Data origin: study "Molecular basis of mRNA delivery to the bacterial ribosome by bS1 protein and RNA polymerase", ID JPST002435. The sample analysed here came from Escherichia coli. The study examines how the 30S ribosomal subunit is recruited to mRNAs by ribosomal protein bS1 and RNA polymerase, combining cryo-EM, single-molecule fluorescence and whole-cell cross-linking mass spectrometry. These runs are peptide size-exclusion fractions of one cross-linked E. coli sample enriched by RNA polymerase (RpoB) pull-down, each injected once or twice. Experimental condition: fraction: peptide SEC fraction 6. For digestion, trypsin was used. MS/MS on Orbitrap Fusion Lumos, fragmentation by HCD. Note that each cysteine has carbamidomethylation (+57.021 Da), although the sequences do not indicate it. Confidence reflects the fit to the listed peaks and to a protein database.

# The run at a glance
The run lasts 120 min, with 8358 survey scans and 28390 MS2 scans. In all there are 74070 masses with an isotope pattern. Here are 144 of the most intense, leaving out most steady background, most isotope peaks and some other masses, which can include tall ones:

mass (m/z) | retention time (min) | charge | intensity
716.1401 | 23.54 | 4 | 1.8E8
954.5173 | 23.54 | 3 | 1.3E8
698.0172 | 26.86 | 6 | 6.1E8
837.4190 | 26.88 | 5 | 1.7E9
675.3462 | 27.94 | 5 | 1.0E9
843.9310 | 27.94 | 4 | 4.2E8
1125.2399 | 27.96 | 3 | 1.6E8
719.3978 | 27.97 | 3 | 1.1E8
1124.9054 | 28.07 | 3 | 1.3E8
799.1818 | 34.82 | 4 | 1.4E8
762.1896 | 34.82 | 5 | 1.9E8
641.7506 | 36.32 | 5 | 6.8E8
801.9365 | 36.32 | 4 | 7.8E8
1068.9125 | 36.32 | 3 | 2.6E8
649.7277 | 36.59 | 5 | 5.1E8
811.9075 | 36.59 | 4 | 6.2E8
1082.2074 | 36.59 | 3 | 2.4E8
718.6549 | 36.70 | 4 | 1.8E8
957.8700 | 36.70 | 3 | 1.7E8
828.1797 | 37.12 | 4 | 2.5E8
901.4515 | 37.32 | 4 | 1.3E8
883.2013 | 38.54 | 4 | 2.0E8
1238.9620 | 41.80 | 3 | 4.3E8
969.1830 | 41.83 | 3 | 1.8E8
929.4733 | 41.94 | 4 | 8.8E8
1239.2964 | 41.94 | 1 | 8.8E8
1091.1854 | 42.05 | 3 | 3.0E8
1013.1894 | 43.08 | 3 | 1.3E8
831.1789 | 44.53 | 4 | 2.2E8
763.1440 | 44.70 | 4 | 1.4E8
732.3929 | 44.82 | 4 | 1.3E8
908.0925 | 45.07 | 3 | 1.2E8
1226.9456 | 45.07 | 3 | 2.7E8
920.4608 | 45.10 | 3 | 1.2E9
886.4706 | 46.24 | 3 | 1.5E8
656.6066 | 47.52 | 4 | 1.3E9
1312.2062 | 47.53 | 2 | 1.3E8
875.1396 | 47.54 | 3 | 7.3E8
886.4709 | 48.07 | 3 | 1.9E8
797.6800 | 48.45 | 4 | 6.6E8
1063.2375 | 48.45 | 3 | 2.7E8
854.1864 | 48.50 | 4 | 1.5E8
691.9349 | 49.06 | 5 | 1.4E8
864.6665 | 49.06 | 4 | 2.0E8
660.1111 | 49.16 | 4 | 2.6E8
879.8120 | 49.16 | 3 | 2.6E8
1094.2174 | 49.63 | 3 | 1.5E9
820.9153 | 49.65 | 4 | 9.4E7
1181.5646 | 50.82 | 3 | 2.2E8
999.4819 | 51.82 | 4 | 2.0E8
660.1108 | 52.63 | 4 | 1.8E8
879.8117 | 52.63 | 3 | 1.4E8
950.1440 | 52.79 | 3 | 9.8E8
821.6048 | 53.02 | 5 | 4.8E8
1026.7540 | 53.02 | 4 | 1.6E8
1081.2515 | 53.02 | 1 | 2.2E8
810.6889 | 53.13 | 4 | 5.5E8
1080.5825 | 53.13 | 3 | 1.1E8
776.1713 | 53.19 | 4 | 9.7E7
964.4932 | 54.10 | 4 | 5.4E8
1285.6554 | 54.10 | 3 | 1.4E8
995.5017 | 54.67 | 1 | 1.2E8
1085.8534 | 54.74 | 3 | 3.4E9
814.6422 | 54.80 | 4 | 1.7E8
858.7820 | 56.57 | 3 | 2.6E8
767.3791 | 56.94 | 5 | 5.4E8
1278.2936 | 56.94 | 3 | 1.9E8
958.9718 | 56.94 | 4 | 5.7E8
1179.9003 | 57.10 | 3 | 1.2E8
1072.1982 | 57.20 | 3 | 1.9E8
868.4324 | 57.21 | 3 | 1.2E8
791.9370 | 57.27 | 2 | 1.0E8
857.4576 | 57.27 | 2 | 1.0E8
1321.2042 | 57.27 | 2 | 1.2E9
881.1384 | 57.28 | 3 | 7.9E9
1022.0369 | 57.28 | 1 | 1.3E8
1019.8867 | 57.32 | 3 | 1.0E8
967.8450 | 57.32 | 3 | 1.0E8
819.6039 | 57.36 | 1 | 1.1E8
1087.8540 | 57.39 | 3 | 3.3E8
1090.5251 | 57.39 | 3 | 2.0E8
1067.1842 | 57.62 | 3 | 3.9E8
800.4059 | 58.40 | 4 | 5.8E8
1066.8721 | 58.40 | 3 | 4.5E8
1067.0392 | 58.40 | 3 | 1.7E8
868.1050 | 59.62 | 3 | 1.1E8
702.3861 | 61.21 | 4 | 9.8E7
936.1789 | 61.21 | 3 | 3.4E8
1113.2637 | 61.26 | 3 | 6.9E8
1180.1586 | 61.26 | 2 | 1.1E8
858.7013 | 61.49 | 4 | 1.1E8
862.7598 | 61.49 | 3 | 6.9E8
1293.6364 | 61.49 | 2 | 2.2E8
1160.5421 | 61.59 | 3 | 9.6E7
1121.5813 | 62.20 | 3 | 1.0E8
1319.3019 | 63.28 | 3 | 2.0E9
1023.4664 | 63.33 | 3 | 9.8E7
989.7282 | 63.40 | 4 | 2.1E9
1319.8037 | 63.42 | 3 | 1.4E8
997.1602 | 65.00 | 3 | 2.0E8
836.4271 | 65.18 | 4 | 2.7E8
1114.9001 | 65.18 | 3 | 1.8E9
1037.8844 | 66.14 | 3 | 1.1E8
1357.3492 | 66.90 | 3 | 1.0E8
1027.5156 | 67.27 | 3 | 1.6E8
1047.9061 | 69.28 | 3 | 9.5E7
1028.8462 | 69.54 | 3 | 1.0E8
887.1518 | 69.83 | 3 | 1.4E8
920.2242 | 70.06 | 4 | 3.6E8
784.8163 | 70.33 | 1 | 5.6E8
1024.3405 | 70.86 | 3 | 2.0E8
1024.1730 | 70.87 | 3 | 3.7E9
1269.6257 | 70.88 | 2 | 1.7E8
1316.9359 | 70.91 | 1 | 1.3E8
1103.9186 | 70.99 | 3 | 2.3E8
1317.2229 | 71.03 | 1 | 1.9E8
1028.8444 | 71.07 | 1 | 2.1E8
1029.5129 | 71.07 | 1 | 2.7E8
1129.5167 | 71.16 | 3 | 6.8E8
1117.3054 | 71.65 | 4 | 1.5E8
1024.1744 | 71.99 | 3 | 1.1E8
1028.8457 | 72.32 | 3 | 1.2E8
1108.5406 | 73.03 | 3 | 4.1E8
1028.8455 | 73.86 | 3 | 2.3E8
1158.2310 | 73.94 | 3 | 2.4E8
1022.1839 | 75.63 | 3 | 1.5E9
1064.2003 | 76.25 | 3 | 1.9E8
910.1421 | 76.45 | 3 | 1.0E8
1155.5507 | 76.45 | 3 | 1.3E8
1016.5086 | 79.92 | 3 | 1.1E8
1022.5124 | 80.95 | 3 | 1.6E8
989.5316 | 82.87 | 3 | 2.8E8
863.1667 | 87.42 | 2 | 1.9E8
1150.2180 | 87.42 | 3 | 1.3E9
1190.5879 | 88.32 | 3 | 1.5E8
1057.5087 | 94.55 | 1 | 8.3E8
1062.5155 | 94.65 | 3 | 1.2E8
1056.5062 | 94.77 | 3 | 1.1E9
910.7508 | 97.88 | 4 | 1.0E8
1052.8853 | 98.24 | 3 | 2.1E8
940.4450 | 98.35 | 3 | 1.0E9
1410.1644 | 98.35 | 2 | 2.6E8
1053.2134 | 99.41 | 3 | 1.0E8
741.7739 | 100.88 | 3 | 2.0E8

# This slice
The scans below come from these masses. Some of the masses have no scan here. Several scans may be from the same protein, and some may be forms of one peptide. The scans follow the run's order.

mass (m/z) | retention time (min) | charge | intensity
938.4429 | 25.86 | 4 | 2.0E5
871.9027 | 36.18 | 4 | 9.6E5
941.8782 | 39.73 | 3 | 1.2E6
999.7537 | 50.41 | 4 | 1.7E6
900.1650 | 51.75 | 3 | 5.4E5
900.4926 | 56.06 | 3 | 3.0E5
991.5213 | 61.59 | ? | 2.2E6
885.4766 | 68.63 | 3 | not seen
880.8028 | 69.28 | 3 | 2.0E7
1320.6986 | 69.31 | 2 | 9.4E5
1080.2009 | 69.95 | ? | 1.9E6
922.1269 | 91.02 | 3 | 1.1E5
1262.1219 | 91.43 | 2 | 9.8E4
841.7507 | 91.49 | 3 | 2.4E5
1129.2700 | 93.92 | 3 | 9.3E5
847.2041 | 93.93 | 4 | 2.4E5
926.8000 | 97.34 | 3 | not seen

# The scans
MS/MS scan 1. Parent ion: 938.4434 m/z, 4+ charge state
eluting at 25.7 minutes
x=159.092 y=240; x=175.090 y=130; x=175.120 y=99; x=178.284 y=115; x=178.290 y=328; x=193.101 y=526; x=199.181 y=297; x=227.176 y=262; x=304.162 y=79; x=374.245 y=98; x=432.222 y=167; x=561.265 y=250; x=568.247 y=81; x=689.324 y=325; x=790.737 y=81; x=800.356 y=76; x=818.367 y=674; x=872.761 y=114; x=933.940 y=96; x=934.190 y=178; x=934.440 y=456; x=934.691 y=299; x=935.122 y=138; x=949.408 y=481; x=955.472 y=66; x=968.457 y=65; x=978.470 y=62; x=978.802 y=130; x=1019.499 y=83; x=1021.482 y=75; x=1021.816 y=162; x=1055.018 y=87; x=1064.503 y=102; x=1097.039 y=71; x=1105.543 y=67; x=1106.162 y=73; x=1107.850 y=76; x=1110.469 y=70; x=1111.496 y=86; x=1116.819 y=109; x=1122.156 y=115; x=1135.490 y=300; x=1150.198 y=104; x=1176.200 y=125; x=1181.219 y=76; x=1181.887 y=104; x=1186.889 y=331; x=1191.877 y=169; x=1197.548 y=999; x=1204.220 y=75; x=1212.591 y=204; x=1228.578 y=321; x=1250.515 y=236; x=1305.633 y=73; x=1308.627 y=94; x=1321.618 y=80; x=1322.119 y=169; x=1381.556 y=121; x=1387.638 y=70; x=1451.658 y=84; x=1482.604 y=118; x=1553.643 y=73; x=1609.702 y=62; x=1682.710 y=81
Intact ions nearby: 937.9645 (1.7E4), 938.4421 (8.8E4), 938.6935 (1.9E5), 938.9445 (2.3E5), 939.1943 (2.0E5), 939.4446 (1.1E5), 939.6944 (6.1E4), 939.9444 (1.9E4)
Peptide matches: no confident match

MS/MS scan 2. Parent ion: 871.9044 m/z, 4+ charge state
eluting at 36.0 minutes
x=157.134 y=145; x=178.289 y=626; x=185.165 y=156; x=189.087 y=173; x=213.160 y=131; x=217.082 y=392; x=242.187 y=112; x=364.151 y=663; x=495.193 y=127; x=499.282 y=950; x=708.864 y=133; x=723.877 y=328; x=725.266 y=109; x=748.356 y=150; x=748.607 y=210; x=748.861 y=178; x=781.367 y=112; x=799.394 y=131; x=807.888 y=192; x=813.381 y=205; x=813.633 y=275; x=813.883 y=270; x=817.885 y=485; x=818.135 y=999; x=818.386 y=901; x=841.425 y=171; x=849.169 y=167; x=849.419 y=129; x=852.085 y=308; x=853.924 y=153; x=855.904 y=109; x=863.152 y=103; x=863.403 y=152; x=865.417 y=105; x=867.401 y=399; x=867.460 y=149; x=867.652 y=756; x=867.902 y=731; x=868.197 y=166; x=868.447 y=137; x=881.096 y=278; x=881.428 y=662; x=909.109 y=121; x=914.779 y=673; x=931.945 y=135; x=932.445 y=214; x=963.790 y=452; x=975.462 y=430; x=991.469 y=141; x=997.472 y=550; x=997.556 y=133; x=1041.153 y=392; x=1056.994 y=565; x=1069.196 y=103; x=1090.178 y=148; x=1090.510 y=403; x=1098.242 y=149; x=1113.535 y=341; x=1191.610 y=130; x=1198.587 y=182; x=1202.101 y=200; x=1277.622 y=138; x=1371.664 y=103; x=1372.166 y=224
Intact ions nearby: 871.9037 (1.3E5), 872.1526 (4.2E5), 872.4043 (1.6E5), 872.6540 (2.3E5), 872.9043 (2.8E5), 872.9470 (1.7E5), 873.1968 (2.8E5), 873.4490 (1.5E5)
Peptide matches:
- SEFMTM(+15.99)TSGTGLLYSTFSHYDDVRPGEVGQR [0.90]
- SEFM(+15.99)TMTSGTGLLYSTFSHYDDVRPGEVGQR [0.10]
These differ only in where the modification sits.
Source protein: Large ribosomal subunit assembly factor BipA (bipA, P0A3B3)
Ions assigned, taking the likeliest candidate:
x=157.134 y=145 "unassigned"; x=178.289 y=626 "unassigned"; x=185.165 y=156 "unassigned"; x=189.087 y=173 "a2"; x=213.160 y=131 "unassigned"; x=217.082 y=392 "b2"; x=242.187 y=112 "unassigned"; x=364.151 y=663 "b3"; x=495.193 y=127 "b4"; x=499.282 y=950 "y9^2"; x=708.864 y=133 "unassigned"; x=723.877 y=328 "unassigned"; x=725.266 y=109 "b6-18"; x=748.356 y=150 "unassigned"; x=748.607 y=210 "unassigned"; x=748.861 y=178 "unassigned"; x=781.367 y=112 "unassigned"; x=799.394 y=131 "y21^3"; x=807.888 y=192 "y14^2"; x=813.381 y=205 "unassigned"; x=813.633 y=275 "unassigned"; x=813.883 y=270 "unassigned"; x=817.885 y=485 "y29^4"; x=818.135 y=999 "y29^4 iso1"; x=818.386 y=901 "y29^4 iso2"; x=841.425 y=171 "unassigned"; x=849.169 y=167 "unassigned"; x=849.419 y=129 "unassigned"; x=852.085 y=308 "y23^3"; x=853.924 y=153 "unassigned"; x=855.904 y=109 "prec-64^4"; x=863.152 y=103 "unassigned"; x=863.403 y=152 "unassigned"; x=865.417 y=105 "unassigned"; x=867.401 y=399 "prec-18^4"; x=867.460 y=149 "unassigned"; x=867.652 y=756 "prec-17^4"; x=867.902 y=731 "prec-17^4 iso1"; x=868.197 y=166 "unassigned"; x=868.447 y=137 "unassigned"; x=881.096 y=278 "y24^3"; x=881.428 y=662 "y15^2"; x=909.109 y=121 "unassigned"; x=914.779 y=673 "y25^3"; x=931.945 y=135 "y16^2"; x=932.445 y=214 "y16^2 iso1"; x=963.790 y=452 "y26^3"; x=975.462 y=430 "y17^2"; x=991.469 y=141 "unassigned"; x=997.472 y=550 "y27^3"; x=997.556 y=133 "y9"; x=1041.153 y=392 "y28^3"; x=1056.994 y=565 "y18^2"; x=1069.196 y=103 "unassigned"; x=1090.178 y=148 "y29^3"; x=1090.510 y=403 "y29^3 iso1"; x=1098.242 y=149 "unassigned"; x=1113.535 y=341 "y19^2"; x=1191.610 y=130 "unassigned"; x=1198.587 y=182 "y21^2"; x=1202.101 y=200 "unassigned"; x=1277.622 y=138 "y23^2"; x=1371.664 y=103 "y25^2"; x=1372.166 y=224 "y25^2 iso1"

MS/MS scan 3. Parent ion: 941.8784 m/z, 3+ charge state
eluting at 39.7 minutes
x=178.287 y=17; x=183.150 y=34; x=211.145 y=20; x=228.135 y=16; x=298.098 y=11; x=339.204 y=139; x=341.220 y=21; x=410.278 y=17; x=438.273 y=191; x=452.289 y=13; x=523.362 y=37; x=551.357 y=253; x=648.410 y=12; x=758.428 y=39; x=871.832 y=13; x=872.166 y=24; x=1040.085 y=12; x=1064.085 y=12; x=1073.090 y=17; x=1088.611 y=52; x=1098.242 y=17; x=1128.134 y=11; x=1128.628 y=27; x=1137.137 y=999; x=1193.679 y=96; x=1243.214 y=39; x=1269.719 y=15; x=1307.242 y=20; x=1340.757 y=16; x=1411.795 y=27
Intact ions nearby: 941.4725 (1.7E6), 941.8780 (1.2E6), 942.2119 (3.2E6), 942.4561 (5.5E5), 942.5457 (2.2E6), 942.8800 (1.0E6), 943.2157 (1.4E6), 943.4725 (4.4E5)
Peptide matches:
- PIQVLPPQLANQIAAGEVVERPASVVK [0.90]
Source protein: DNA mismatch repair protein MutL (mutL, P23367)
Ions assigned:
x=178.287 y=17 "unassigned"; x=183.150 y=34 "a2"; x=211.145 y=20 "b2"; x=228.135 y=16 "int. QV"; x=298.098 y=11 "unassigned"; x=339.204 y=139 "b3"; x=341.220 y=21 "int. IQV"; x=410.278 y=17 "a4"; x=438.273 y=191 "b4"; x=452.289 y=13 "unassigned"; x=523.362 y=37 "a5"; x=551.357 y=253 "b5"; x=648.410 y=12 "b6"; x=758.428 y=39 "unassigned"; x=871.832 y=13 "y25^3"; x=872.166 y=24 "y25^3 iso1"; x=1040.085 y=12 "y20^2"; x=1064.085 y=12 "unassigned"; x=1073.090 y=17 "unassigned"; x=1088.611 y=52 "y21^2"; x=1098.242 y=17 "unassigned"; x=1128.134 y=11 "y22-18^2"; x=1128.628 y=27 "y22-17^2"; x=1137.137 y=999 "y22^2"; x=1193.679 y=96 "y23^2"; x=1243.214 y=39 "y24^2"; x=1269.719 y=15 "y12"; x=1307.242 y=20 "y25^2"; x=1340.757 y=16 "y13"; x=1411.795 y=27 "y14"

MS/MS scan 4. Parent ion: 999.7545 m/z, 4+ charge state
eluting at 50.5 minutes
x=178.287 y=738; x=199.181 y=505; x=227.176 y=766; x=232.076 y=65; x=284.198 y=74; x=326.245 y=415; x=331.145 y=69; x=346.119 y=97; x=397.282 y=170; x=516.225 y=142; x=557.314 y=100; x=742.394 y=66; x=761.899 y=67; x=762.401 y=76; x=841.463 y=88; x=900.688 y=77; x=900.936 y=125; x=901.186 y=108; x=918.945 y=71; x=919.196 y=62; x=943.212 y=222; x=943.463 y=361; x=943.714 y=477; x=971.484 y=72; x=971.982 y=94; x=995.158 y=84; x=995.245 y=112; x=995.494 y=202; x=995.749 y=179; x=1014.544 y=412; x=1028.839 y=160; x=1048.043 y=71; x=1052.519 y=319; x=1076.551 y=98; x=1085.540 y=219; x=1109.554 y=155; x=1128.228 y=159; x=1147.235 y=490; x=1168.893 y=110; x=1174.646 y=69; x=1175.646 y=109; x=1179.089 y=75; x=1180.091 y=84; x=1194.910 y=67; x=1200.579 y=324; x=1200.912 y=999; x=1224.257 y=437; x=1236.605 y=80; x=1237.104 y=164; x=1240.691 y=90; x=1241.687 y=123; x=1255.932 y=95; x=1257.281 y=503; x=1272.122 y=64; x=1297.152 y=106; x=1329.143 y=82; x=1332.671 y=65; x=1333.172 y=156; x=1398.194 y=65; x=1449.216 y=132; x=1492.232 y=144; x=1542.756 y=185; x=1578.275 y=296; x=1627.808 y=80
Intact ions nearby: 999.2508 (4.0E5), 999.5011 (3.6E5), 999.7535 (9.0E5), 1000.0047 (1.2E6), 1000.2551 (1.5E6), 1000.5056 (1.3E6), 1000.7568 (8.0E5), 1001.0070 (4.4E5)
Peptide matches:
- IIVACGGAVATSTMAAEEIKELCQNHNIPVELIQCR [0.90]
Source protein: PTS system galactitol-specific EIIB component (gatB, P37188)
Ions assigned:
x=178.287 y=738 "unassigned"; x=199.181 y=505 "a2"; x=227.176 y=766 "b2"; x=232.076 y=65 "int. AC"; x=284.198 y=74 "int. IVA"; x=326.245 y=415 "b3"; x=331.145 y=69 "int. VAC"; x=346.119 y=97 "int. ACGG"; x=397.282 y=170 "b4"; x=516.225 y=142 "int. LCQN"; x=557.314 y=100 "b5"; x=742.394 y=66 "b8"; x=761.899 y=67 "unassigned"; x=762.401 y=76 "unassigned"; x=841.463 y=88 "b9"; x=900.688 y=77 "unassigned"; x=900.936 y=125 "unassigned"; x=901.186 y=108 "unassigned"; x=918.945 y=71 "unassigned"; x=919.196 y=62 "unassigned"; x=943.212 y=222 "y34^4"; x=943.463 y=361 "y34^4 iso1"; x=943.714 y=477 "y34^4 iso2"; x=971.484 y=72 "y35^4"; x=971.982 y=94 "unassigned"; x=995.158 y=84 "y25^3"; x=995.245 y=112 "prec-18^4"; x=995.494 y=202 "prec-17^4"; x=995.749 y=179 "prec-17^4 iso1"; x=1014.544 y=412 "y8"; x=1028.839 y=160 "y26^3"; x=1048.043 y=71 "unassigned"; x=1052.519 y=319 "y27^3"; x=1076.551 y=98 "unassigned"; x=1085.540 y=219 "y28^3"; x=1109.554 y=155 "unassigned"; x=1128.228 y=159 "y30^3"; x=1147.235 y=490 "y31^3"; x=1168.893 y=110 "unassigned"; x=1174.646 y=69 "unassigned"; x=1175.646 y=109 "unassigned"; x=1179.089 y=75 "unassigned"; x=1180.091 y=84 "unassigned"; x=1194.910 y=67 "unassigned"; x=1200.579 y=324 "y32^3"; x=1200.912 y=999 "y32^3 iso1"; x=1224.257 y=437 "y33^3"; x=1236.605 y=80 "unassigned"; x=1237.104 y=164 "unassigned"; x=1240.691 y=90 "unassigned"; x=1241.687 y=123 "unassigned"; x=1255.932 y=95 "unassigned"; x=1257.281 y=503 "y34^3"; x=1272.122 y=64 "unassigned"; x=1297.152 y=106 "y21^2"; x=1329.143 y=82 "unassigned"; x=1332.671 y=65 "b14"; x=1333.172 y=156 "unassigned"; x=1398.194 y=65 "y23^2"; x=1449.216 y=132 "unassigned"; x=1492.232 y=144 "y25^2"; x=1542.756 y=185 "y26^2"; x=1578.275 y=296 "y27^2"; x=1627.808 y=80 "y28^2"

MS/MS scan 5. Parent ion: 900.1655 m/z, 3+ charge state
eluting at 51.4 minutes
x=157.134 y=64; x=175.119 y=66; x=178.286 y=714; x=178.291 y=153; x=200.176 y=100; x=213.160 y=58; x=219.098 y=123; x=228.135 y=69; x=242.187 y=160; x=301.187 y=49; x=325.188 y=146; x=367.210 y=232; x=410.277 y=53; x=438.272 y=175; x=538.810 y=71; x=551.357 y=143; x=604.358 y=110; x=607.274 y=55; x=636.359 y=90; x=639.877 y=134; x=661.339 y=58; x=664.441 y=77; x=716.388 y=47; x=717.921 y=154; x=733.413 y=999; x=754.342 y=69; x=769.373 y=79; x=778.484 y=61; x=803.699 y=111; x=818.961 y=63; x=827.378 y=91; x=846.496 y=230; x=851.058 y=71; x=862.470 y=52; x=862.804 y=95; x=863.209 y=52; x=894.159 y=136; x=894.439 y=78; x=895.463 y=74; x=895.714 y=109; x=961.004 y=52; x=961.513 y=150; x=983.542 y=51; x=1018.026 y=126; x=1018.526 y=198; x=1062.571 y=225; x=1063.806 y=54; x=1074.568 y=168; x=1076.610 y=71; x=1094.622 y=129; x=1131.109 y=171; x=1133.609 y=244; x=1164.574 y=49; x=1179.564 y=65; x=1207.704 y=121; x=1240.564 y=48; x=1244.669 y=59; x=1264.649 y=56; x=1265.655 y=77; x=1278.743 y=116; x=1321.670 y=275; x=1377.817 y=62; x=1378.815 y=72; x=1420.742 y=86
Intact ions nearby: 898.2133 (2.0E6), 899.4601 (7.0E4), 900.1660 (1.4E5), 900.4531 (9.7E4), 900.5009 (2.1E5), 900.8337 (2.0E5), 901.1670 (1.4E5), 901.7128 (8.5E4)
Peptide matches:
- LPNILLNGTTGIAVGMATDIPPHNLR [0.85]
- PLNILLNGTTGIAVGMATDIPPHNLR [0.15]
Two adjacent residues could be the other way round.
Source protein: DNA topoisomerase 4 subunit A (parC, P0AFI3)
Ions assigned, taking the likeliest candidate:
x=157.134 y=64 "unassigned"; x=175.119 y=66 "y1"; x=178.286 y=714 "unassigned"; x=178.291 y=153 "unassigned"; x=200.176 y=100 "unassigned"; x=213.160 y=58 "unassigned"; x=219.098 y=123 "unassigned"; x=228.135 y=69 "int. NI"; x=242.187 y=160 "unassigned"; x=301.187 y=49 "unassigned"; x=325.188 y=146 "b3"; x=367.210 y=232 "y6^2"; x=410.277 y=53 "a4"; x=438.272 y=175 "b4"; x=538.810 y=71 "unassigned"; x=551.357 y=143 "b5"; x=604.358 y=110 "unassigned"; x=607.274 y=55 "unassigned"; x=636.359 y=90 "y5"; x=639.877 y=134 "unassigned"; x=661.339 y=58 "y12^2"; x=664.441 y=77 "b6"; x=716.388 y=47 "y6-17"; x=717.921 y=154 "unassigned"; x=733.413 y=999 "y6"; x=754.342 y=69 "unassigned"; x=769.373 y=79 "unassigned"; x=778.484 y=61 "b7"; x=803.699 y=111 "unassigned"; x=818.961 y=63 "unassigned"; x=827.378 y=91 "unassigned"; x=846.496 y=230 "y7"; x=851.058 y=71 "unassigned"; x=862.470 y=52 "y25^3"; x=862.804 y=95 "y25^3 iso1"; x=863.209 y=52 "unassigned"; x=894.159 y=136 "prec-18^3"; x=894.439 y=78 "unassigned"; x=895.463 y=74 "unassigned"; x=895.714 y=109 "unassigned"; x=961.004 y=52 "y19^2"; x=961.513 y=150 "unassigned"; x=983.542 y=51 "unassigned"; x=1018.026 y=126 "y20^2"; x=1018.526 y=198 "y20^2 iso1"; x=1062.571 y=225 "y9"; x=1063.806 y=54 "unassigned"; x=1074.568 y=168 "y21^2"; x=1076.610 y=71 "b11-18"; x=1094.622 y=129 "b11"; x=1131.109 y=171 "y22^2"; x=1133.609 y=244 "y10"; x=1164.574 y=49 "unassigned"; x=1179.564 y=65 "unassigned"; x=1207.704 y=121 "b12"; x=1240.564 y=48 "unassigned"; x=1244.669 y=59 "y24^2"; x=1264.649 y=56 "y11"; x=1265.655 y=77 "y11 iso1"; x=1278.743 y=116 "b13"; x=1321.670 y=275 "y12"; x=1377.817 y=62 "b14"; x=1378.815 y=72 "b14 iso1"; x=1420.742 y=86 "y13"

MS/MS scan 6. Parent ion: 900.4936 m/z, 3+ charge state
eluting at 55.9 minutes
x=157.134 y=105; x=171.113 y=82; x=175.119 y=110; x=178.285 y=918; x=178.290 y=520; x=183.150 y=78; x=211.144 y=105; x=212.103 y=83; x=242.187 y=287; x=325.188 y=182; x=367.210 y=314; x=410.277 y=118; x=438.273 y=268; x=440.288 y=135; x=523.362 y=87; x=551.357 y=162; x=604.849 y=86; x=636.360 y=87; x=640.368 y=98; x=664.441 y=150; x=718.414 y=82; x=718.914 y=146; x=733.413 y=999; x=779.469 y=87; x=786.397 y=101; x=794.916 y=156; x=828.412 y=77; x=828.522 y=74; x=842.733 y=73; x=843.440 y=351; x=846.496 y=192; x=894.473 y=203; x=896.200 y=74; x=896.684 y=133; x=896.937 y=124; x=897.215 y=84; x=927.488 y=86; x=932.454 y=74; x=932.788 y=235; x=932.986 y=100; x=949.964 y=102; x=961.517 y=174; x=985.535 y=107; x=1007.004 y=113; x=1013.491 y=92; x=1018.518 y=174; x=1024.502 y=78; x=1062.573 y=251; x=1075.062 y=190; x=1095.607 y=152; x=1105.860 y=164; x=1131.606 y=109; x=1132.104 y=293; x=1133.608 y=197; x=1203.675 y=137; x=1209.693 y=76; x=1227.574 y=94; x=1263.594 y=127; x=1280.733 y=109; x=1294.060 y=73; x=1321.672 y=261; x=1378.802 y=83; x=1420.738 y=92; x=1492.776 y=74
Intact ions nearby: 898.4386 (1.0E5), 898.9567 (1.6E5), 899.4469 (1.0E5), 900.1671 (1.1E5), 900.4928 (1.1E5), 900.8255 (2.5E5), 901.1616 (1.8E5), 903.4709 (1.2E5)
Against scan 5, this peptide measures about 0.98 Da heavier. Recurring here: scan 5's y5, y6, y6^2, y7, y9, y10, y12 and y13. Moved by the same mass, divided by the ion's charge: scan 5's b7 to 779.469, b11 to 1095.607, b14 to 1378.802, y20^2 to 1018.518, y21^2 to 1075.062.
Peptide matches:
- LPNILLN(+0.98)GTTGIAVGMATDIPPHNLR [0.85]
Source protein: DNA topoisomerase 4 subunit A (parC, P0AFI3)
Ions assigned:
x=157.134 y=105 "unassigned"; x=171.113 y=82 "int. GI"; x=175.119 y=110 "y1"; x=178.285 y=918 "unassigned"; x=178.290 y=520 "unassigned"; x=183.150 y=78 "a2"; x=211.144 y=105 "b2"; x=212.103 y=83 "int. PN"; x=242.187 y=287 "unassigned"; x=325.188 y=182 "b3"; x=367.210 y=314 "y6^2"; x=410.277 y=118 "a4"; x=438.273 y=268 "b4"; x=440.288 y=135 "unassigned"; x=523.362 y=87 "a5"; x=551.357 y=162 "b5"; x=604.849 y=86 "unassigned"; x=636.360 y=87 "y5"; x=640.368 y=98 "unassigned"; x=664.441 y=150 "b6"; x=718.414 y=82 "unassigned"; x=718.914 y=146 "unassigned"; x=733.413 y=999 "y6"; x=779.469 y=87 "b7"; x=786.397 y=101 "unassigned"; x=794.916 y=156 "unassigned"; x=828.412 y=77 "unassigned"; x=828.522 y=74 "unassigned"; x=842.733 y=73 "unassigned"; x=843.440 y=351 "unassigned"; x=846.496 y=192 "y7"; x=894.473 y=203 "unassigned"; x=896.200 y=74 "unassigned"; x=896.684 y=133 "unassigned"; x=896.937 y=124 "unassigned"; x=897.215 y=84 "unassigned"; x=927.488 y=86 "unassigned"; x=932.454 y=74 "unassigned"; x=932.788 y=235 "unassigned"; x=932.986 y=100 "unassigned"; x=949.964 y=102 "unassigned"; x=961.517 y=174 "y8"; x=985.535 y=107 "unassigned"; x=1007.004 y=113 "unassigned"; x=1013.491 y=92 "unassigned"; x=1018.518 y=174 "y20^2"; x=1024.502 y=78 "unassigned"; x=1062.573 y=251 "y9"; x=1075.062 y=190 "y21^2"; x=1095.607 y=152 "b11"; x=1105.860 y=164 "unassigned"; x=1131.606 y=109 "y22^2"; x=1132.104 y=293 "unassigned"; x=1133.608 y=197 "y10"; x=1203.675 y=137 "unassigned"; x=1209.693 y=76 "unassigned"; x=1227.574 y=94 "unassigned"; x=1263.594 y=127 "unassigned"; x=1280.733 y=109 "unassigned"; x=1294.060 y=73 "unassigned"; x=1321.672 y=261 "y12"; x=1378.802 y=83 "b14"; x=1420.738 y=92 "y13"; x=1492.776 y=74 "unassigned"

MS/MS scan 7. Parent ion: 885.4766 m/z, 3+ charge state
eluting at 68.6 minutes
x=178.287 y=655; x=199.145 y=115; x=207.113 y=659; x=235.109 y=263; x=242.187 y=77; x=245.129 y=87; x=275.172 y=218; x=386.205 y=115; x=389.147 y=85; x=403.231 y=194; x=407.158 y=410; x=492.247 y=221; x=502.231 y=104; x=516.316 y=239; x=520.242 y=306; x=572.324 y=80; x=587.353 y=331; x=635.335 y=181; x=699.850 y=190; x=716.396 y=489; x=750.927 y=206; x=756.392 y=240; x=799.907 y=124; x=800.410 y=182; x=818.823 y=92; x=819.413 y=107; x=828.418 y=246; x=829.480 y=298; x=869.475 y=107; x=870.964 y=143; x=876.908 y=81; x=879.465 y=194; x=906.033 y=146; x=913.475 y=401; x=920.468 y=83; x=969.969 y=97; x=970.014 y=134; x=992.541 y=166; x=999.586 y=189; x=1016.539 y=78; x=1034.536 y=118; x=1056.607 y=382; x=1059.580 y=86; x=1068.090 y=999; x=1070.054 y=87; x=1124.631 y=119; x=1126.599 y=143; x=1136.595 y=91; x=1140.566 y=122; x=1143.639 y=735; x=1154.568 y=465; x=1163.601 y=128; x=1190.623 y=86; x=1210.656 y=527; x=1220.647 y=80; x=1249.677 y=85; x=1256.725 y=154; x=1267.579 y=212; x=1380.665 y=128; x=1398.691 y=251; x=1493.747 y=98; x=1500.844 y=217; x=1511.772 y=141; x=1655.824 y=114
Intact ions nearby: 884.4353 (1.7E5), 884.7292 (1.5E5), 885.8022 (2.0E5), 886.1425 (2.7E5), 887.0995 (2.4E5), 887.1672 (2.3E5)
Peptide matches: none found

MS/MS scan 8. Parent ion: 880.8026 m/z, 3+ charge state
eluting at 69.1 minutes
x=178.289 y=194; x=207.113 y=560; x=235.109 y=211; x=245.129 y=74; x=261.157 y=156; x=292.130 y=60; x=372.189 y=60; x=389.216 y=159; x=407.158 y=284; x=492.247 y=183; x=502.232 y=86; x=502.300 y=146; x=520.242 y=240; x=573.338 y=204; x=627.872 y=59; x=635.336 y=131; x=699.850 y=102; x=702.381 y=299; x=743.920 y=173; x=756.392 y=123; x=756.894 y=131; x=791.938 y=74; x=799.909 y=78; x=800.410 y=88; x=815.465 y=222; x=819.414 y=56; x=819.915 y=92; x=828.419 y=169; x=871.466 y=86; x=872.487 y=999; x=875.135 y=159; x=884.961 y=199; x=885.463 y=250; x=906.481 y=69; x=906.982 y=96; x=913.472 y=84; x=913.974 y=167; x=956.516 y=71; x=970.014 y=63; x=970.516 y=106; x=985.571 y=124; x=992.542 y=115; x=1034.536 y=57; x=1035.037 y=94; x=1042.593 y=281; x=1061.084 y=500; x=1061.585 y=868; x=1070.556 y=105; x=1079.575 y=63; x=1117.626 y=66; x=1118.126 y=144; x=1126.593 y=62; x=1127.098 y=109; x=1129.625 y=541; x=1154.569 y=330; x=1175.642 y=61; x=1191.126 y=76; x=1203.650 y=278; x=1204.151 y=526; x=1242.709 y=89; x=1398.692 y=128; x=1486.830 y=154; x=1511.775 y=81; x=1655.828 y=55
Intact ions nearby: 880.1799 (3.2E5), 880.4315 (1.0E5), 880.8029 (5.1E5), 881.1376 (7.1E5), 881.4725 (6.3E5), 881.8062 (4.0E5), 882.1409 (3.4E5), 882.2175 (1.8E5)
Peptide matches:
- SFGDIPLVHGMPFISGIGIEALQNK [0.99]
Source protein: PTS system galactitol-specific EIIB component (gatB, P37188)
Ions assigned:
x=178.289 y=194 "unassigned"; x=207.113 y=560 "a2"; x=235.109 y=211 "b2"; x=245.129 y=74 "int. PF"; x=261.157 y=156 "y2"; x=292.130 y=60 "b3"; x=372.189 y=60 "y3-17"; x=389.216 y=159 "y3"; x=407.158 y=284 "b4"; x=492.247 y=183 "a5"; x=502.232 y=86 "b5-18"; x=502.300 y=146 "y4"; x=520.242 y=240 "b5"; x=573.338 y=204 "y5"; x=627.872 y=59 "unassigned"; x=635.336 y=131 "int. PLVHGM"; x=699.850 y=102 "b13^2"; x=702.381 y=299 "y6"; x=743.920 y=173 "y14^2"; x=756.392 y=123 "b14^2"; x=756.894 y=131 "b14^2 iso1"; x=791.938 y=74 "unassigned"; x=799.909 y=78 "b15^2"; x=800.410 y=88 "b15^2 iso1"; x=815.465 y=222 "y7"; x=819.414 y=56 "b16-18^2"; x=819.915 y=92 "b16-18^2 iso1"; x=828.419 y=169 "b16^2"; x=871.466 y=86 "unassigned"; x=872.487 y=999 "y8"; x=875.135 y=159 "prec-17^3"; x=884.961 y=199 "b17^2"; x=885.463 y=250 "b17^2 iso1"; x=906.481 y=69 "y17^2"; x=906.982 y=96 "y17^2 iso1"; x=913.472 y=84 "b18^2"; x=913.974 y=167 "b18^2 iso1"; x=956.516 y=71 "unassigned"; x=970.014 y=63 "b19^2"; x=970.516 y=106 "b19^2 iso1"; x=985.571 y=124 "y9"; x=992.542 y=115 "unassigned"; x=1034.536 y=57 "b20^2"; x=1035.037 y=94 "b20^2 iso1"; x=1042.593 y=281 "y10"; x=1061.084 y=500 "y20^2"; x=1061.585 y=868 "y20^2 iso1"; x=1070.556 y=105 "unassigned"; x=1079.575 y=63 "unassigned"; x=1117.626 y=66 "y21^2"; x=1118.126 y=144 "y21^2 iso1"; x=1126.593 y=62 "b22^2"; x=1127.098 y=109 "b22^2 iso1"; x=1129.625 y=541 "y11"; x=1154.569 y=330 "b11"; x=1175.642 y=61 "unassigned"; x=1191.126 y=76 "unassigned"; x=1203.650 y=278 "y23^2"; x=1204.151 y=526 "y23^2 iso1"; x=1242.709 y=89 "y12"; x=1398.692 y=128 "b13"; x=1486.830 y=154 "y14"; x=1511.775 y=81 "b14"; x=1655.828 y=55 "b16"

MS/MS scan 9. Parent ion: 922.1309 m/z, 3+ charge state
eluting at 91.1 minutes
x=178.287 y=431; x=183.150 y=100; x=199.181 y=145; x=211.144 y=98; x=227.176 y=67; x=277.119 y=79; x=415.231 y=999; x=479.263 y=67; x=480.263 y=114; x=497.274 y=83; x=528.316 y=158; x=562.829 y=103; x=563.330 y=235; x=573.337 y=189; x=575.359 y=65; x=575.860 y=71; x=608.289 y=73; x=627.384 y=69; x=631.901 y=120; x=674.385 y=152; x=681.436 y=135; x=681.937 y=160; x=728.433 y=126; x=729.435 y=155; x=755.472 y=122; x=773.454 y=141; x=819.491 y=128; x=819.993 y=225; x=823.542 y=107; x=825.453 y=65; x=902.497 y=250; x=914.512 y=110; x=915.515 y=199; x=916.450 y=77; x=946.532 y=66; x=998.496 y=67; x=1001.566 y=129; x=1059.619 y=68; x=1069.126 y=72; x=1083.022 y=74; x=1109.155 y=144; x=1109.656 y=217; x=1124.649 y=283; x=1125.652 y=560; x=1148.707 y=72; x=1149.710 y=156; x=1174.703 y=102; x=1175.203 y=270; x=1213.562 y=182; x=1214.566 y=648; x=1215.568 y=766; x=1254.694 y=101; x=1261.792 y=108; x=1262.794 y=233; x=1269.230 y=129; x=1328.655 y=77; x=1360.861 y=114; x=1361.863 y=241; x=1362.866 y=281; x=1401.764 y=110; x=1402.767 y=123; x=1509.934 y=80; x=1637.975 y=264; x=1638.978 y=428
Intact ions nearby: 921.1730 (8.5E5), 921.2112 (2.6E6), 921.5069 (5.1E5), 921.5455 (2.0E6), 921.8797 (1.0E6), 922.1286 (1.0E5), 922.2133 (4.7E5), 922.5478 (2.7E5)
Peptide matches:
- MTLEQALEFIDDDELVEVTPTSIR [0.90]
Source protein: Large ribosomal subunit assembly factor BipA (bipA, P0A3B3)
Ions assigned:
x=178.287 y=431 "unassigned"; x=183.150 y=100 "unassigned"; x=199.181 y=145 "unassigned"; x=211.144 y=98 "unassigned"; x=227.176 y=67 "unassigned"; x=277.119 y=79 "unassigned"; x=415.231 y=999 "unassigned"; x=479.263 y=67 "unassigned"; x=480.263 y=114 "unassigned"; x=497.274 y=83 "unassigned"; x=528.316 y=158 "unassigned"; x=562.829 y=103 "unassigned"; x=563.330 y=235 "unassigned"; x=573.337 y=189 "y5"; x=575.359 y=65 "unassigned"; x=575.860 y=71 "unassigned"; x=608.289 y=73 "unassigned"; x=627.384 y=69 "unassigned"; x=631.901 y=120 "unassigned"; x=674.385 y=152 "y6"; x=681.436 y=135 "unassigned"; x=681.937 y=160 "unassigned"; x=728.433 y=126 "unassigned"; x=729.435 y=155 "unassigned"; x=755.472 y=122 "unassigned"; x=773.454 y=141 "y7"; x=819.491 y=128 "unassigned"; x=819.993 y=225 "unassigned"; x=823.542 y=107 "unassigned"; x=825.453 y=65 "unassigned"; x=902.497 y=250 "y8"; x=914.512 y=110 "unassigned"; x=915.515 y=199 "unassigned"; x=916.450 y=77 "b8"; x=946.532 y=66 "unassigned"; x=998.496 y=67 "unassigned"; x=1001.566 y=129 "y9"; x=1059.619 y=68 "unassigned"; x=1069.126 y=72 "unassigned"; x=1083.022 y=74 "unassigned"; x=1109.155 y=144 "unassigned"; x=1109.656 y=217 "unassigned"; x=1124.649 y=283 "unassigned"; x=1125.652 y=560 "unassigned"; x=1148.707 y=72 "unassigned"; x=1149.710 y=156 "unassigned"; x=1174.703 y=102 "unassigned"; x=1175.203 y=270 "unassigned"; x=1213.562 y=182 "unassigned"; x=1214.566 y=648 "unassigned"; x=1215.568 y=766 "unassigned"; x=1254.694 y=101 "unassigned"; x=1261.792 y=108 "unassigned"; x=1262.794 y=233 "unassigned"; x=1269.230 y=129 "unassigned"; x=1328.655 y=77 "unassigned"; x=1360.861 y=114 "unassigned"; x=1361.863 y=241 "unassigned"; x=1362.866 y=281 "unassigned"; x=1401.764 y=110 "unassigned"; x=1402.767 y=123 "unassigned"; x=1509.934 y=80 "unassigned"; x=1637.975 y=264 "unassigned"; x=1638.978 y=428 "unassigned"
Probable co-eluting peptide: LIDVLLRPEVLVFEPLWTVIPGNK, 3+, precursor 920.88. Ions: b2 (227.176), y4 (415.231), y5 (528.316), y6 (627.384), y7 (728.433), b7 (823.542), y8 (914.512), y10 (1124.649), b10 (1148.707), b11 (1261.792), b12 (1360.861)

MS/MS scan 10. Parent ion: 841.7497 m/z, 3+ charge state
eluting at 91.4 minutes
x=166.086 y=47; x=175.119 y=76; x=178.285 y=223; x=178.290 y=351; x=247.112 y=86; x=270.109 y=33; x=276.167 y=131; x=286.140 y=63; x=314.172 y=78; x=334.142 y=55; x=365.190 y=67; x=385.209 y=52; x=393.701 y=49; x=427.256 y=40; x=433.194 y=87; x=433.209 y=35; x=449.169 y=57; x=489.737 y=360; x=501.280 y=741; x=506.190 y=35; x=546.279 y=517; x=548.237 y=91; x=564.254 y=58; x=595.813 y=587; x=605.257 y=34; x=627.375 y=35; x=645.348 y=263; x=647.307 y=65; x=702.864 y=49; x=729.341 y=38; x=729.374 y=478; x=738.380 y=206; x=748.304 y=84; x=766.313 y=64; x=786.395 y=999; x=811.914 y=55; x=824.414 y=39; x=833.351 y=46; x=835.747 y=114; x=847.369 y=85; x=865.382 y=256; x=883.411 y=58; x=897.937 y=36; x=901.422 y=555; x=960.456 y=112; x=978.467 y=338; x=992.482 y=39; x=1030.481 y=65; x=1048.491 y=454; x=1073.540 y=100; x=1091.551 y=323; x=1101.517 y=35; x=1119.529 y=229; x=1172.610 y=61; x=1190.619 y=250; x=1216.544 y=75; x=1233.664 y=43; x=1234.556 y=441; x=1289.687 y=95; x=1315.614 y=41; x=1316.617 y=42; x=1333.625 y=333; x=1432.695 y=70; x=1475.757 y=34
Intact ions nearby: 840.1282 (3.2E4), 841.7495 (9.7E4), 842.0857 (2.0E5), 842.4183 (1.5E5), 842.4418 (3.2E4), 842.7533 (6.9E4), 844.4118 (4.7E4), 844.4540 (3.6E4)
Peptide matches:
- VM(+15.99)SMVDSVLLVVDAFDGPMPQTR [0.98]
Source protein: Large ribosomal subunit assembly factor BipA (bipA, P0A3B3)
Ions assigned:
x=166.086 y=47 "unassigned"; x=175.119 y=76 "y1"; x=178.285 y=223 "unassigned"; x=178.290 y=351 "unassigned"; x=247.112 y=86 "b2"; x=270.109 y=33 "int. DGP"; x=276.167 y=131 "y2"; x=286.140 y=63 "int. VDA"; x=314.172 y=78 "int. VVD"; x=334.142 y=55 "b3"; x=365.190 y=67 "y6^2"; x=385.209 y=52 "int. VVDA"; x=393.701 y=49 "y7^2"; x=427.256 y=40 "int. LVVD"; x=433.194 y=87 "unassigned"; x=433.209 y=35 "int. VDAF"; x=449.169 y=57 "int. DAFD"; x=489.737 y=360 "unassigned"; x=501.280 y=741 "y4"; x=506.190 y=35 "unassigned"; x=546.279 y=517 "unassigned"; x=548.237 y=91 "unassigned"; x=564.254 y=58 "b5"; x=595.813 y=587 "unassigned"; x=605.257 y=34 "unassigned"; x=627.375 y=35 "unassigned"; x=645.348 y=263 "unassigned"; x=647.307 y=65 "unassigned"; x=702.864 y=49 "unassigned"; x=729.341 y=38 "unassigned"; x=729.374 y=478 "y6"; x=738.380 y=206 "unassigned"; x=748.304 y=84 "b7-18"; x=766.313 y=64 "b7"; x=786.395 y=999 "y7"; x=811.914 y=55 "unassigned"; x=824.414 y=39 "unassigned"; x=833.351 y=46 "unassigned"; x=835.747 y=114 "prec-18^3"; x=847.369 y=85 "b8-18"; x=865.382 y=256 "b8"; x=883.411 y=58 "y8-18"; x=897.937 y=36 "unassigned"; x=901.422 y=555 "y8"; x=960.456 y=112 "b9-18"; x=978.467 y=338 "b9"; x=992.482 y=39 "unassigned"; x=1030.481 y=65 "y9-18"; x=1048.491 y=454 "y9"; x=1073.540 y=100 "b10-18"; x=1091.551 y=323 "b10"; x=1101.517 y=35 "y10-18"; x=1119.529 y=229 "y10"; x=1172.610 y=61 "b11-18"; x=1190.619 y=250 "b11"; x=1216.544 y=75 "y11-18"; x=1233.664 y=43 "unassigned"; x=1234.556 y=441 "y11"; x=1289.687 y=95 "b12"; x=1315.614 y=41 "y12-18"; x=1316.617 y=42 "y12-18 iso1"; x=1333.625 y=333 "y12"; x=1432.695 y=70 "y13"; x=1475.757 y=34 "b14"

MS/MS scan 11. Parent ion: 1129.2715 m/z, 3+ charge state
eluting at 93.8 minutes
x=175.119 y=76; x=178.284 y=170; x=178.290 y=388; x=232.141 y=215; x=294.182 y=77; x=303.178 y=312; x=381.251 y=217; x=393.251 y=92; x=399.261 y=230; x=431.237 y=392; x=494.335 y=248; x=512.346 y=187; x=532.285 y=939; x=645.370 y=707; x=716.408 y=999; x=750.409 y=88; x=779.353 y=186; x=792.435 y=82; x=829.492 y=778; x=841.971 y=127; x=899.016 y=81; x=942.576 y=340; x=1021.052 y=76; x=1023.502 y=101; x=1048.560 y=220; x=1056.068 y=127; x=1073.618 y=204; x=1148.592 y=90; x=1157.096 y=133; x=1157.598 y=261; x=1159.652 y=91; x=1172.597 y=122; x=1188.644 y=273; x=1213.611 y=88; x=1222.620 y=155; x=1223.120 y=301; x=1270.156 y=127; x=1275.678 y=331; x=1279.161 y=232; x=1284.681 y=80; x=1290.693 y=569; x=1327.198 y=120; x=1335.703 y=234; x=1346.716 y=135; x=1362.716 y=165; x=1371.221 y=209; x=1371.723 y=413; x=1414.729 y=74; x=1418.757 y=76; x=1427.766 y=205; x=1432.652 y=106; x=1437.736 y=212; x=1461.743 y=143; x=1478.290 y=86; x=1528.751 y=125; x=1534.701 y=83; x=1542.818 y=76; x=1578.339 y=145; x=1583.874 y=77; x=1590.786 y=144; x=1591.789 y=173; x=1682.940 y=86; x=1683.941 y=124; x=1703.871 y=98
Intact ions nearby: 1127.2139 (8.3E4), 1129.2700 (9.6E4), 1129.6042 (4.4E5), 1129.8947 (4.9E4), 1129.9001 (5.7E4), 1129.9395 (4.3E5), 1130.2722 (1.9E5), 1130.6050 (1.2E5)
Peptide matches:
- ALITLPENAHVMPPVVIEDASDMLLAITQAGR [0.99]
Source protein: DNA topoisomerase 4 subunit A (parC, P0AFI3)
Ions assigned:
x=175.119 y=76 "y1"; x=178.284 y=170 "unassigned"; x=178.290 y=388 "unassigned"; x=232.141 y=215 "y2"; x=294.182 y=77 "int. PPV"; x=303.178 y=312 "y3"; x=381.251 y=217 "b4-18"; x=393.251 y=92 "int. PPVV"; x=399.261 y=230 "b4"; x=431.237 y=392 "y4"; x=494.335 y=248 "b5-18"; x=512.346 y=187 "b5"; x=532.285 y=939 "y5"; x=645.370 y=707 "y6"; x=716.408 y=999 "y7"; x=750.409 y=88 "unassigned"; x=779.353 y=186 "unassigned"; x=792.435 y=82 "b15^2"; x=829.492 y=778 "y8"; x=841.971 y=127 "b16^2"; x=899.016 y=81 "unassigned"; x=942.576 y=340 "y9"; x=1021.052 y=76 "unassigned"; x=1023.502 y=101 "unassigned"; x=1048.560 y=220 "y20^2"; x=1056.068 y=127 "b20^2"; x=1073.618 y=204 "y10"; x=1148.592 y=90 "b22-17^2"; x=1157.096 y=133 "b22^2"; x=1157.598 y=261 "b22^2 iso1"; x=1159.652 y=91 "b11"; x=1172.597 y=122 "unassigned"; x=1188.644 y=273 "y11"; x=1213.611 y=88 "b23-18^2"; x=1222.620 y=155 "b23^2"; x=1223.120 y=301 "b23^2 iso1"; x=1270.156 y=127 "b24-18^2"; x=1275.678 y=331 "y12"; x=1279.161 y=232 "b24^2"; x=1284.681 y=80 "unassigned"; x=1290.693 y=569 "b12"; x=1327.198 y=120 "b25-17^2"; x=1335.703 y=234 "b25^2"; x=1346.716 y=135 "y13"; x=1362.716 y=165 "b26-17^2"; x=1371.221 y=209 "b26^2"; x=1371.723 y=413 "b26^2 iso1"; x=1414.729 y=74 "unassigned"; x=1418.757 y=76 "b27-18^2"; x=1427.766 y=205 "b27^2"; x=1432.652 y=106 "unassigned"; x=1437.736 y=212 "y27^2"; x=1461.743 y=143 "y14"; x=1478.290 y=86 "b28^2"; x=1528.751 y=125 "unassigned"; x=1534.701 y=83 "unassigned"; x=1542.818 y=76 "unassigned"; x=1578.339 y=145 "unassigned"; x=1583.874 y=77 "b15"; x=1590.786 y=144 "y15"; x=1591.789 y=173 "y15 iso1"; x=1682.940 y=86 "b16"; x=1683.941 y=124 "b16 iso1"; x=1703.871 y=98 "y16"

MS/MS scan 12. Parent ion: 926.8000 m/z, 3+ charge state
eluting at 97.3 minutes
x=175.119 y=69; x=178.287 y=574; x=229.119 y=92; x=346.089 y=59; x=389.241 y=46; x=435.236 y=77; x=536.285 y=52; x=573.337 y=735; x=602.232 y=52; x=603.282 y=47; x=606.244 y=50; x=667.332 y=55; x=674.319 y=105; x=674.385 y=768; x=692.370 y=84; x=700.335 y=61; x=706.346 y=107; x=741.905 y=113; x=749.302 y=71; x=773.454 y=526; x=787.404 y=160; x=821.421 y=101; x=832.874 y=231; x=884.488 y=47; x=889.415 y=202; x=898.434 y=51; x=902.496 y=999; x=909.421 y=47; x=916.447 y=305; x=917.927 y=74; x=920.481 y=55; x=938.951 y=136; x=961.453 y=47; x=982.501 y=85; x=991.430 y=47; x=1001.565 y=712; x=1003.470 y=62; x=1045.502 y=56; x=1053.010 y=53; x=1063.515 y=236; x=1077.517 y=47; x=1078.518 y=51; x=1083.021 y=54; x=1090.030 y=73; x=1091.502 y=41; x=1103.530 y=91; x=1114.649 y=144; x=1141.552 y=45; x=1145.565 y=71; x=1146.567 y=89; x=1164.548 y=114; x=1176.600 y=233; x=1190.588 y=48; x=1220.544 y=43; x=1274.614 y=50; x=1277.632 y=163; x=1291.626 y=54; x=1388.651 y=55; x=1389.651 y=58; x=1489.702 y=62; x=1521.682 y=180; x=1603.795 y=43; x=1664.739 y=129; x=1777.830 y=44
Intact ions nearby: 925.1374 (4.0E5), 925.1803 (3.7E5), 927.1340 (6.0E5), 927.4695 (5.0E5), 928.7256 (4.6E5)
Compared with scan 9, the neutral mass is about 14.01 Da heavier. Recurring here: that scan's b8, y5, y6, y7, y8 and y9.
Peptide matches:
- MTLEQALEFIDDDE(+14.02)LVEVTPTSIR [0.70]
- MTLEQALEFIDDD(+14.02)ELVEVTPTSIR [0.10]
- MTLEQALEFIDD(+14.02)DELVEVTPTSIR [0.10]
These differ only in where the modification sits.
Source protein: Large ribosomal subunit assembly factor BipA (bipA, P0A3B3)
Ions assigned, taking the likeliest candidate:
x=175.119 y=69 "y1"; x=178.287 y=574 "unassigned"; x=229.119 y=92 "int. ID"; x=346.089 y=59 "int. DDD"; x=389.241 y=46 "unassigned"; x=435.236 y=77 "unassigned"; x=536.285 y=52 "unassigned"; x=573.337 y=735 "y5"; x=602.232 y=52 "unassigned"; x=603.282 y=47 "b5"; x=606.244 y=50 "unassigned"; x=667.332 y=55 "unassigned"; x=674.319 y=105 "b6"; x=674.385 y=768 "y6"; x=692.370 y=84 "unassigned"; x=700.335 y=61 "unassigned"; x=706.346 y=107 "unassigned"; x=741.905 y=113 "unassigned"; x=749.302 y=71 "unassigned"; x=773.454 y=526 "y7"; x=787.404 y=160 "b7"; x=821.421 y=101 "unassigned"; x=832.874 y=231 "unassigned"; x=884.488 y=47 "y8-18"; x=889.415 y=202 "unassigned"; x=898.434 y=51 "b8-18"; x=902.496 y=999 "y8"; x=909.421 y=47 "unassigned"; x=916.447 y=305 "b8"; x=917.927 y=74 "unassigned"; x=920.481 y=55 "unassigned"; x=938.951 y=136 "unassigned"; x=961.453 y=47 "unassigned"; x=982.501 y=85 "unassigned"; x=991.430 y=47 "unassigned"; x=1001.565 y=712 "y9"; x=1003.470 y=62 "unassigned"; x=1045.502 y=56 "b9-18"; x=1053.010 y=53 "unassigned"; x=1063.515 y=236 "b9"; x=1077.517 y=47 "unassigned"; x=1078.518 y=51 "unassigned"; x=1083.021 y=54 "unassigned"; x=1090.030 y=73 "unassigned"; x=1091.502 y=41 "unassigned"; x=1103.530 y=91 "unassigned"; x=1114.649 y=144 "y10"; x=1141.552 y=45 "unassigned"; x=1145.565 y=71 "unassigned"; x=1146.567 y=89 "unassigned"; x=1164.548 y=114 "unassigned"; x=1176.600 y=233 "b10"; x=1190.588 y=48 "unassigned"; x=1220.544 y=43 "unassigned"; x=1274.614 y=50 "unassigned"; x=1277.632 y=163 "unassigned"; x=1291.626 y=54 "b11"; x=1388.651 y=55 "b12-18"; x=1389.651 y=58 "b12-18 iso1"; x=1489.702 y=62 "unassigned"; x=1521.682 y=180 "b13"; x=1603.795 y=43 "unassigned"; x=1664.739 y=129 "b14"; x=1777.830 y=44 "b15"

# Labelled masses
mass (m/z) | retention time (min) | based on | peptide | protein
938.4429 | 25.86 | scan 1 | not assigned | -
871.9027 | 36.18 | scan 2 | SEFMTM(+15.99)TSGTGLLYSTFSHYDDVRPGEVGQR (site uncertain) | bipA
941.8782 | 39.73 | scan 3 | PIQVLPPQLANQIAAGEVVERPASVVK | mutL
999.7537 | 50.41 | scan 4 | IIVACGGAVATSTMAAEEIKELCQNHNIPVELIQCR | gatB
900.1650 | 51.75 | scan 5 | LPNILLNGTTGIAVGMATDIPPHNLR | parC
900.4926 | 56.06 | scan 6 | LPNILLN(+0.98)GTTGIAVGMATDIPPHNLR | parC
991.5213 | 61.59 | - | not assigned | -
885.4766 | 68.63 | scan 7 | not assigned | -
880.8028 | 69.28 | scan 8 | SFGDIPLVHGMPFISGIGIEALQNK | gatB
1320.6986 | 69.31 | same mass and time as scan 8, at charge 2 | SFGDIPLVHGMPFISGIGIEALQNK | gatB
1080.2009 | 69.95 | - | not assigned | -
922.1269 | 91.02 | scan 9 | MTLEQALEFIDDDELVEVTPTSIR | bipA
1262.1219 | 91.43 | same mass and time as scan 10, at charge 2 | VM(+15.99)SMVDSVLLVVDAFDGPMPQTR | bipA
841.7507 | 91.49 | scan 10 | VM(+15.99)SMVDSVLLVVDAFDGPMPQTR | bipA
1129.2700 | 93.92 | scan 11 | ALITLPENAHVMPPVVIEDASDMLLAITQAGR | parC
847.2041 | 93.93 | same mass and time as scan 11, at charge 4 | ALITLPENAHVMPPVVIEDASDMLLAITQAGR | parC
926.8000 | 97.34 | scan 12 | MTLEQALEFIDDDE(+14.02)LVEVTPTSIR (site uncertain) | bipA

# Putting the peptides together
- Scans 2, 9, 10 and 12: 3 peptides of Large ribosomal subunit assembly factor BipA (bipA, P0A3B3). These scans cover residues 88-110, 453-483 and 563-586 of its 607 residues.
- Scans 4 and 8: 2 peptides of PTS system galactitol-specific EIIB component (gatB, P37188). These scans cover residues 5-40 and 63-87 of its 94 residues.
- Scans 5, 6 and 11: 2 peptides of DNA topoisomerase 4 subunit A (parC, P0AFI3). These scans cover residues 161-186 and 620-651 of its 752 residues.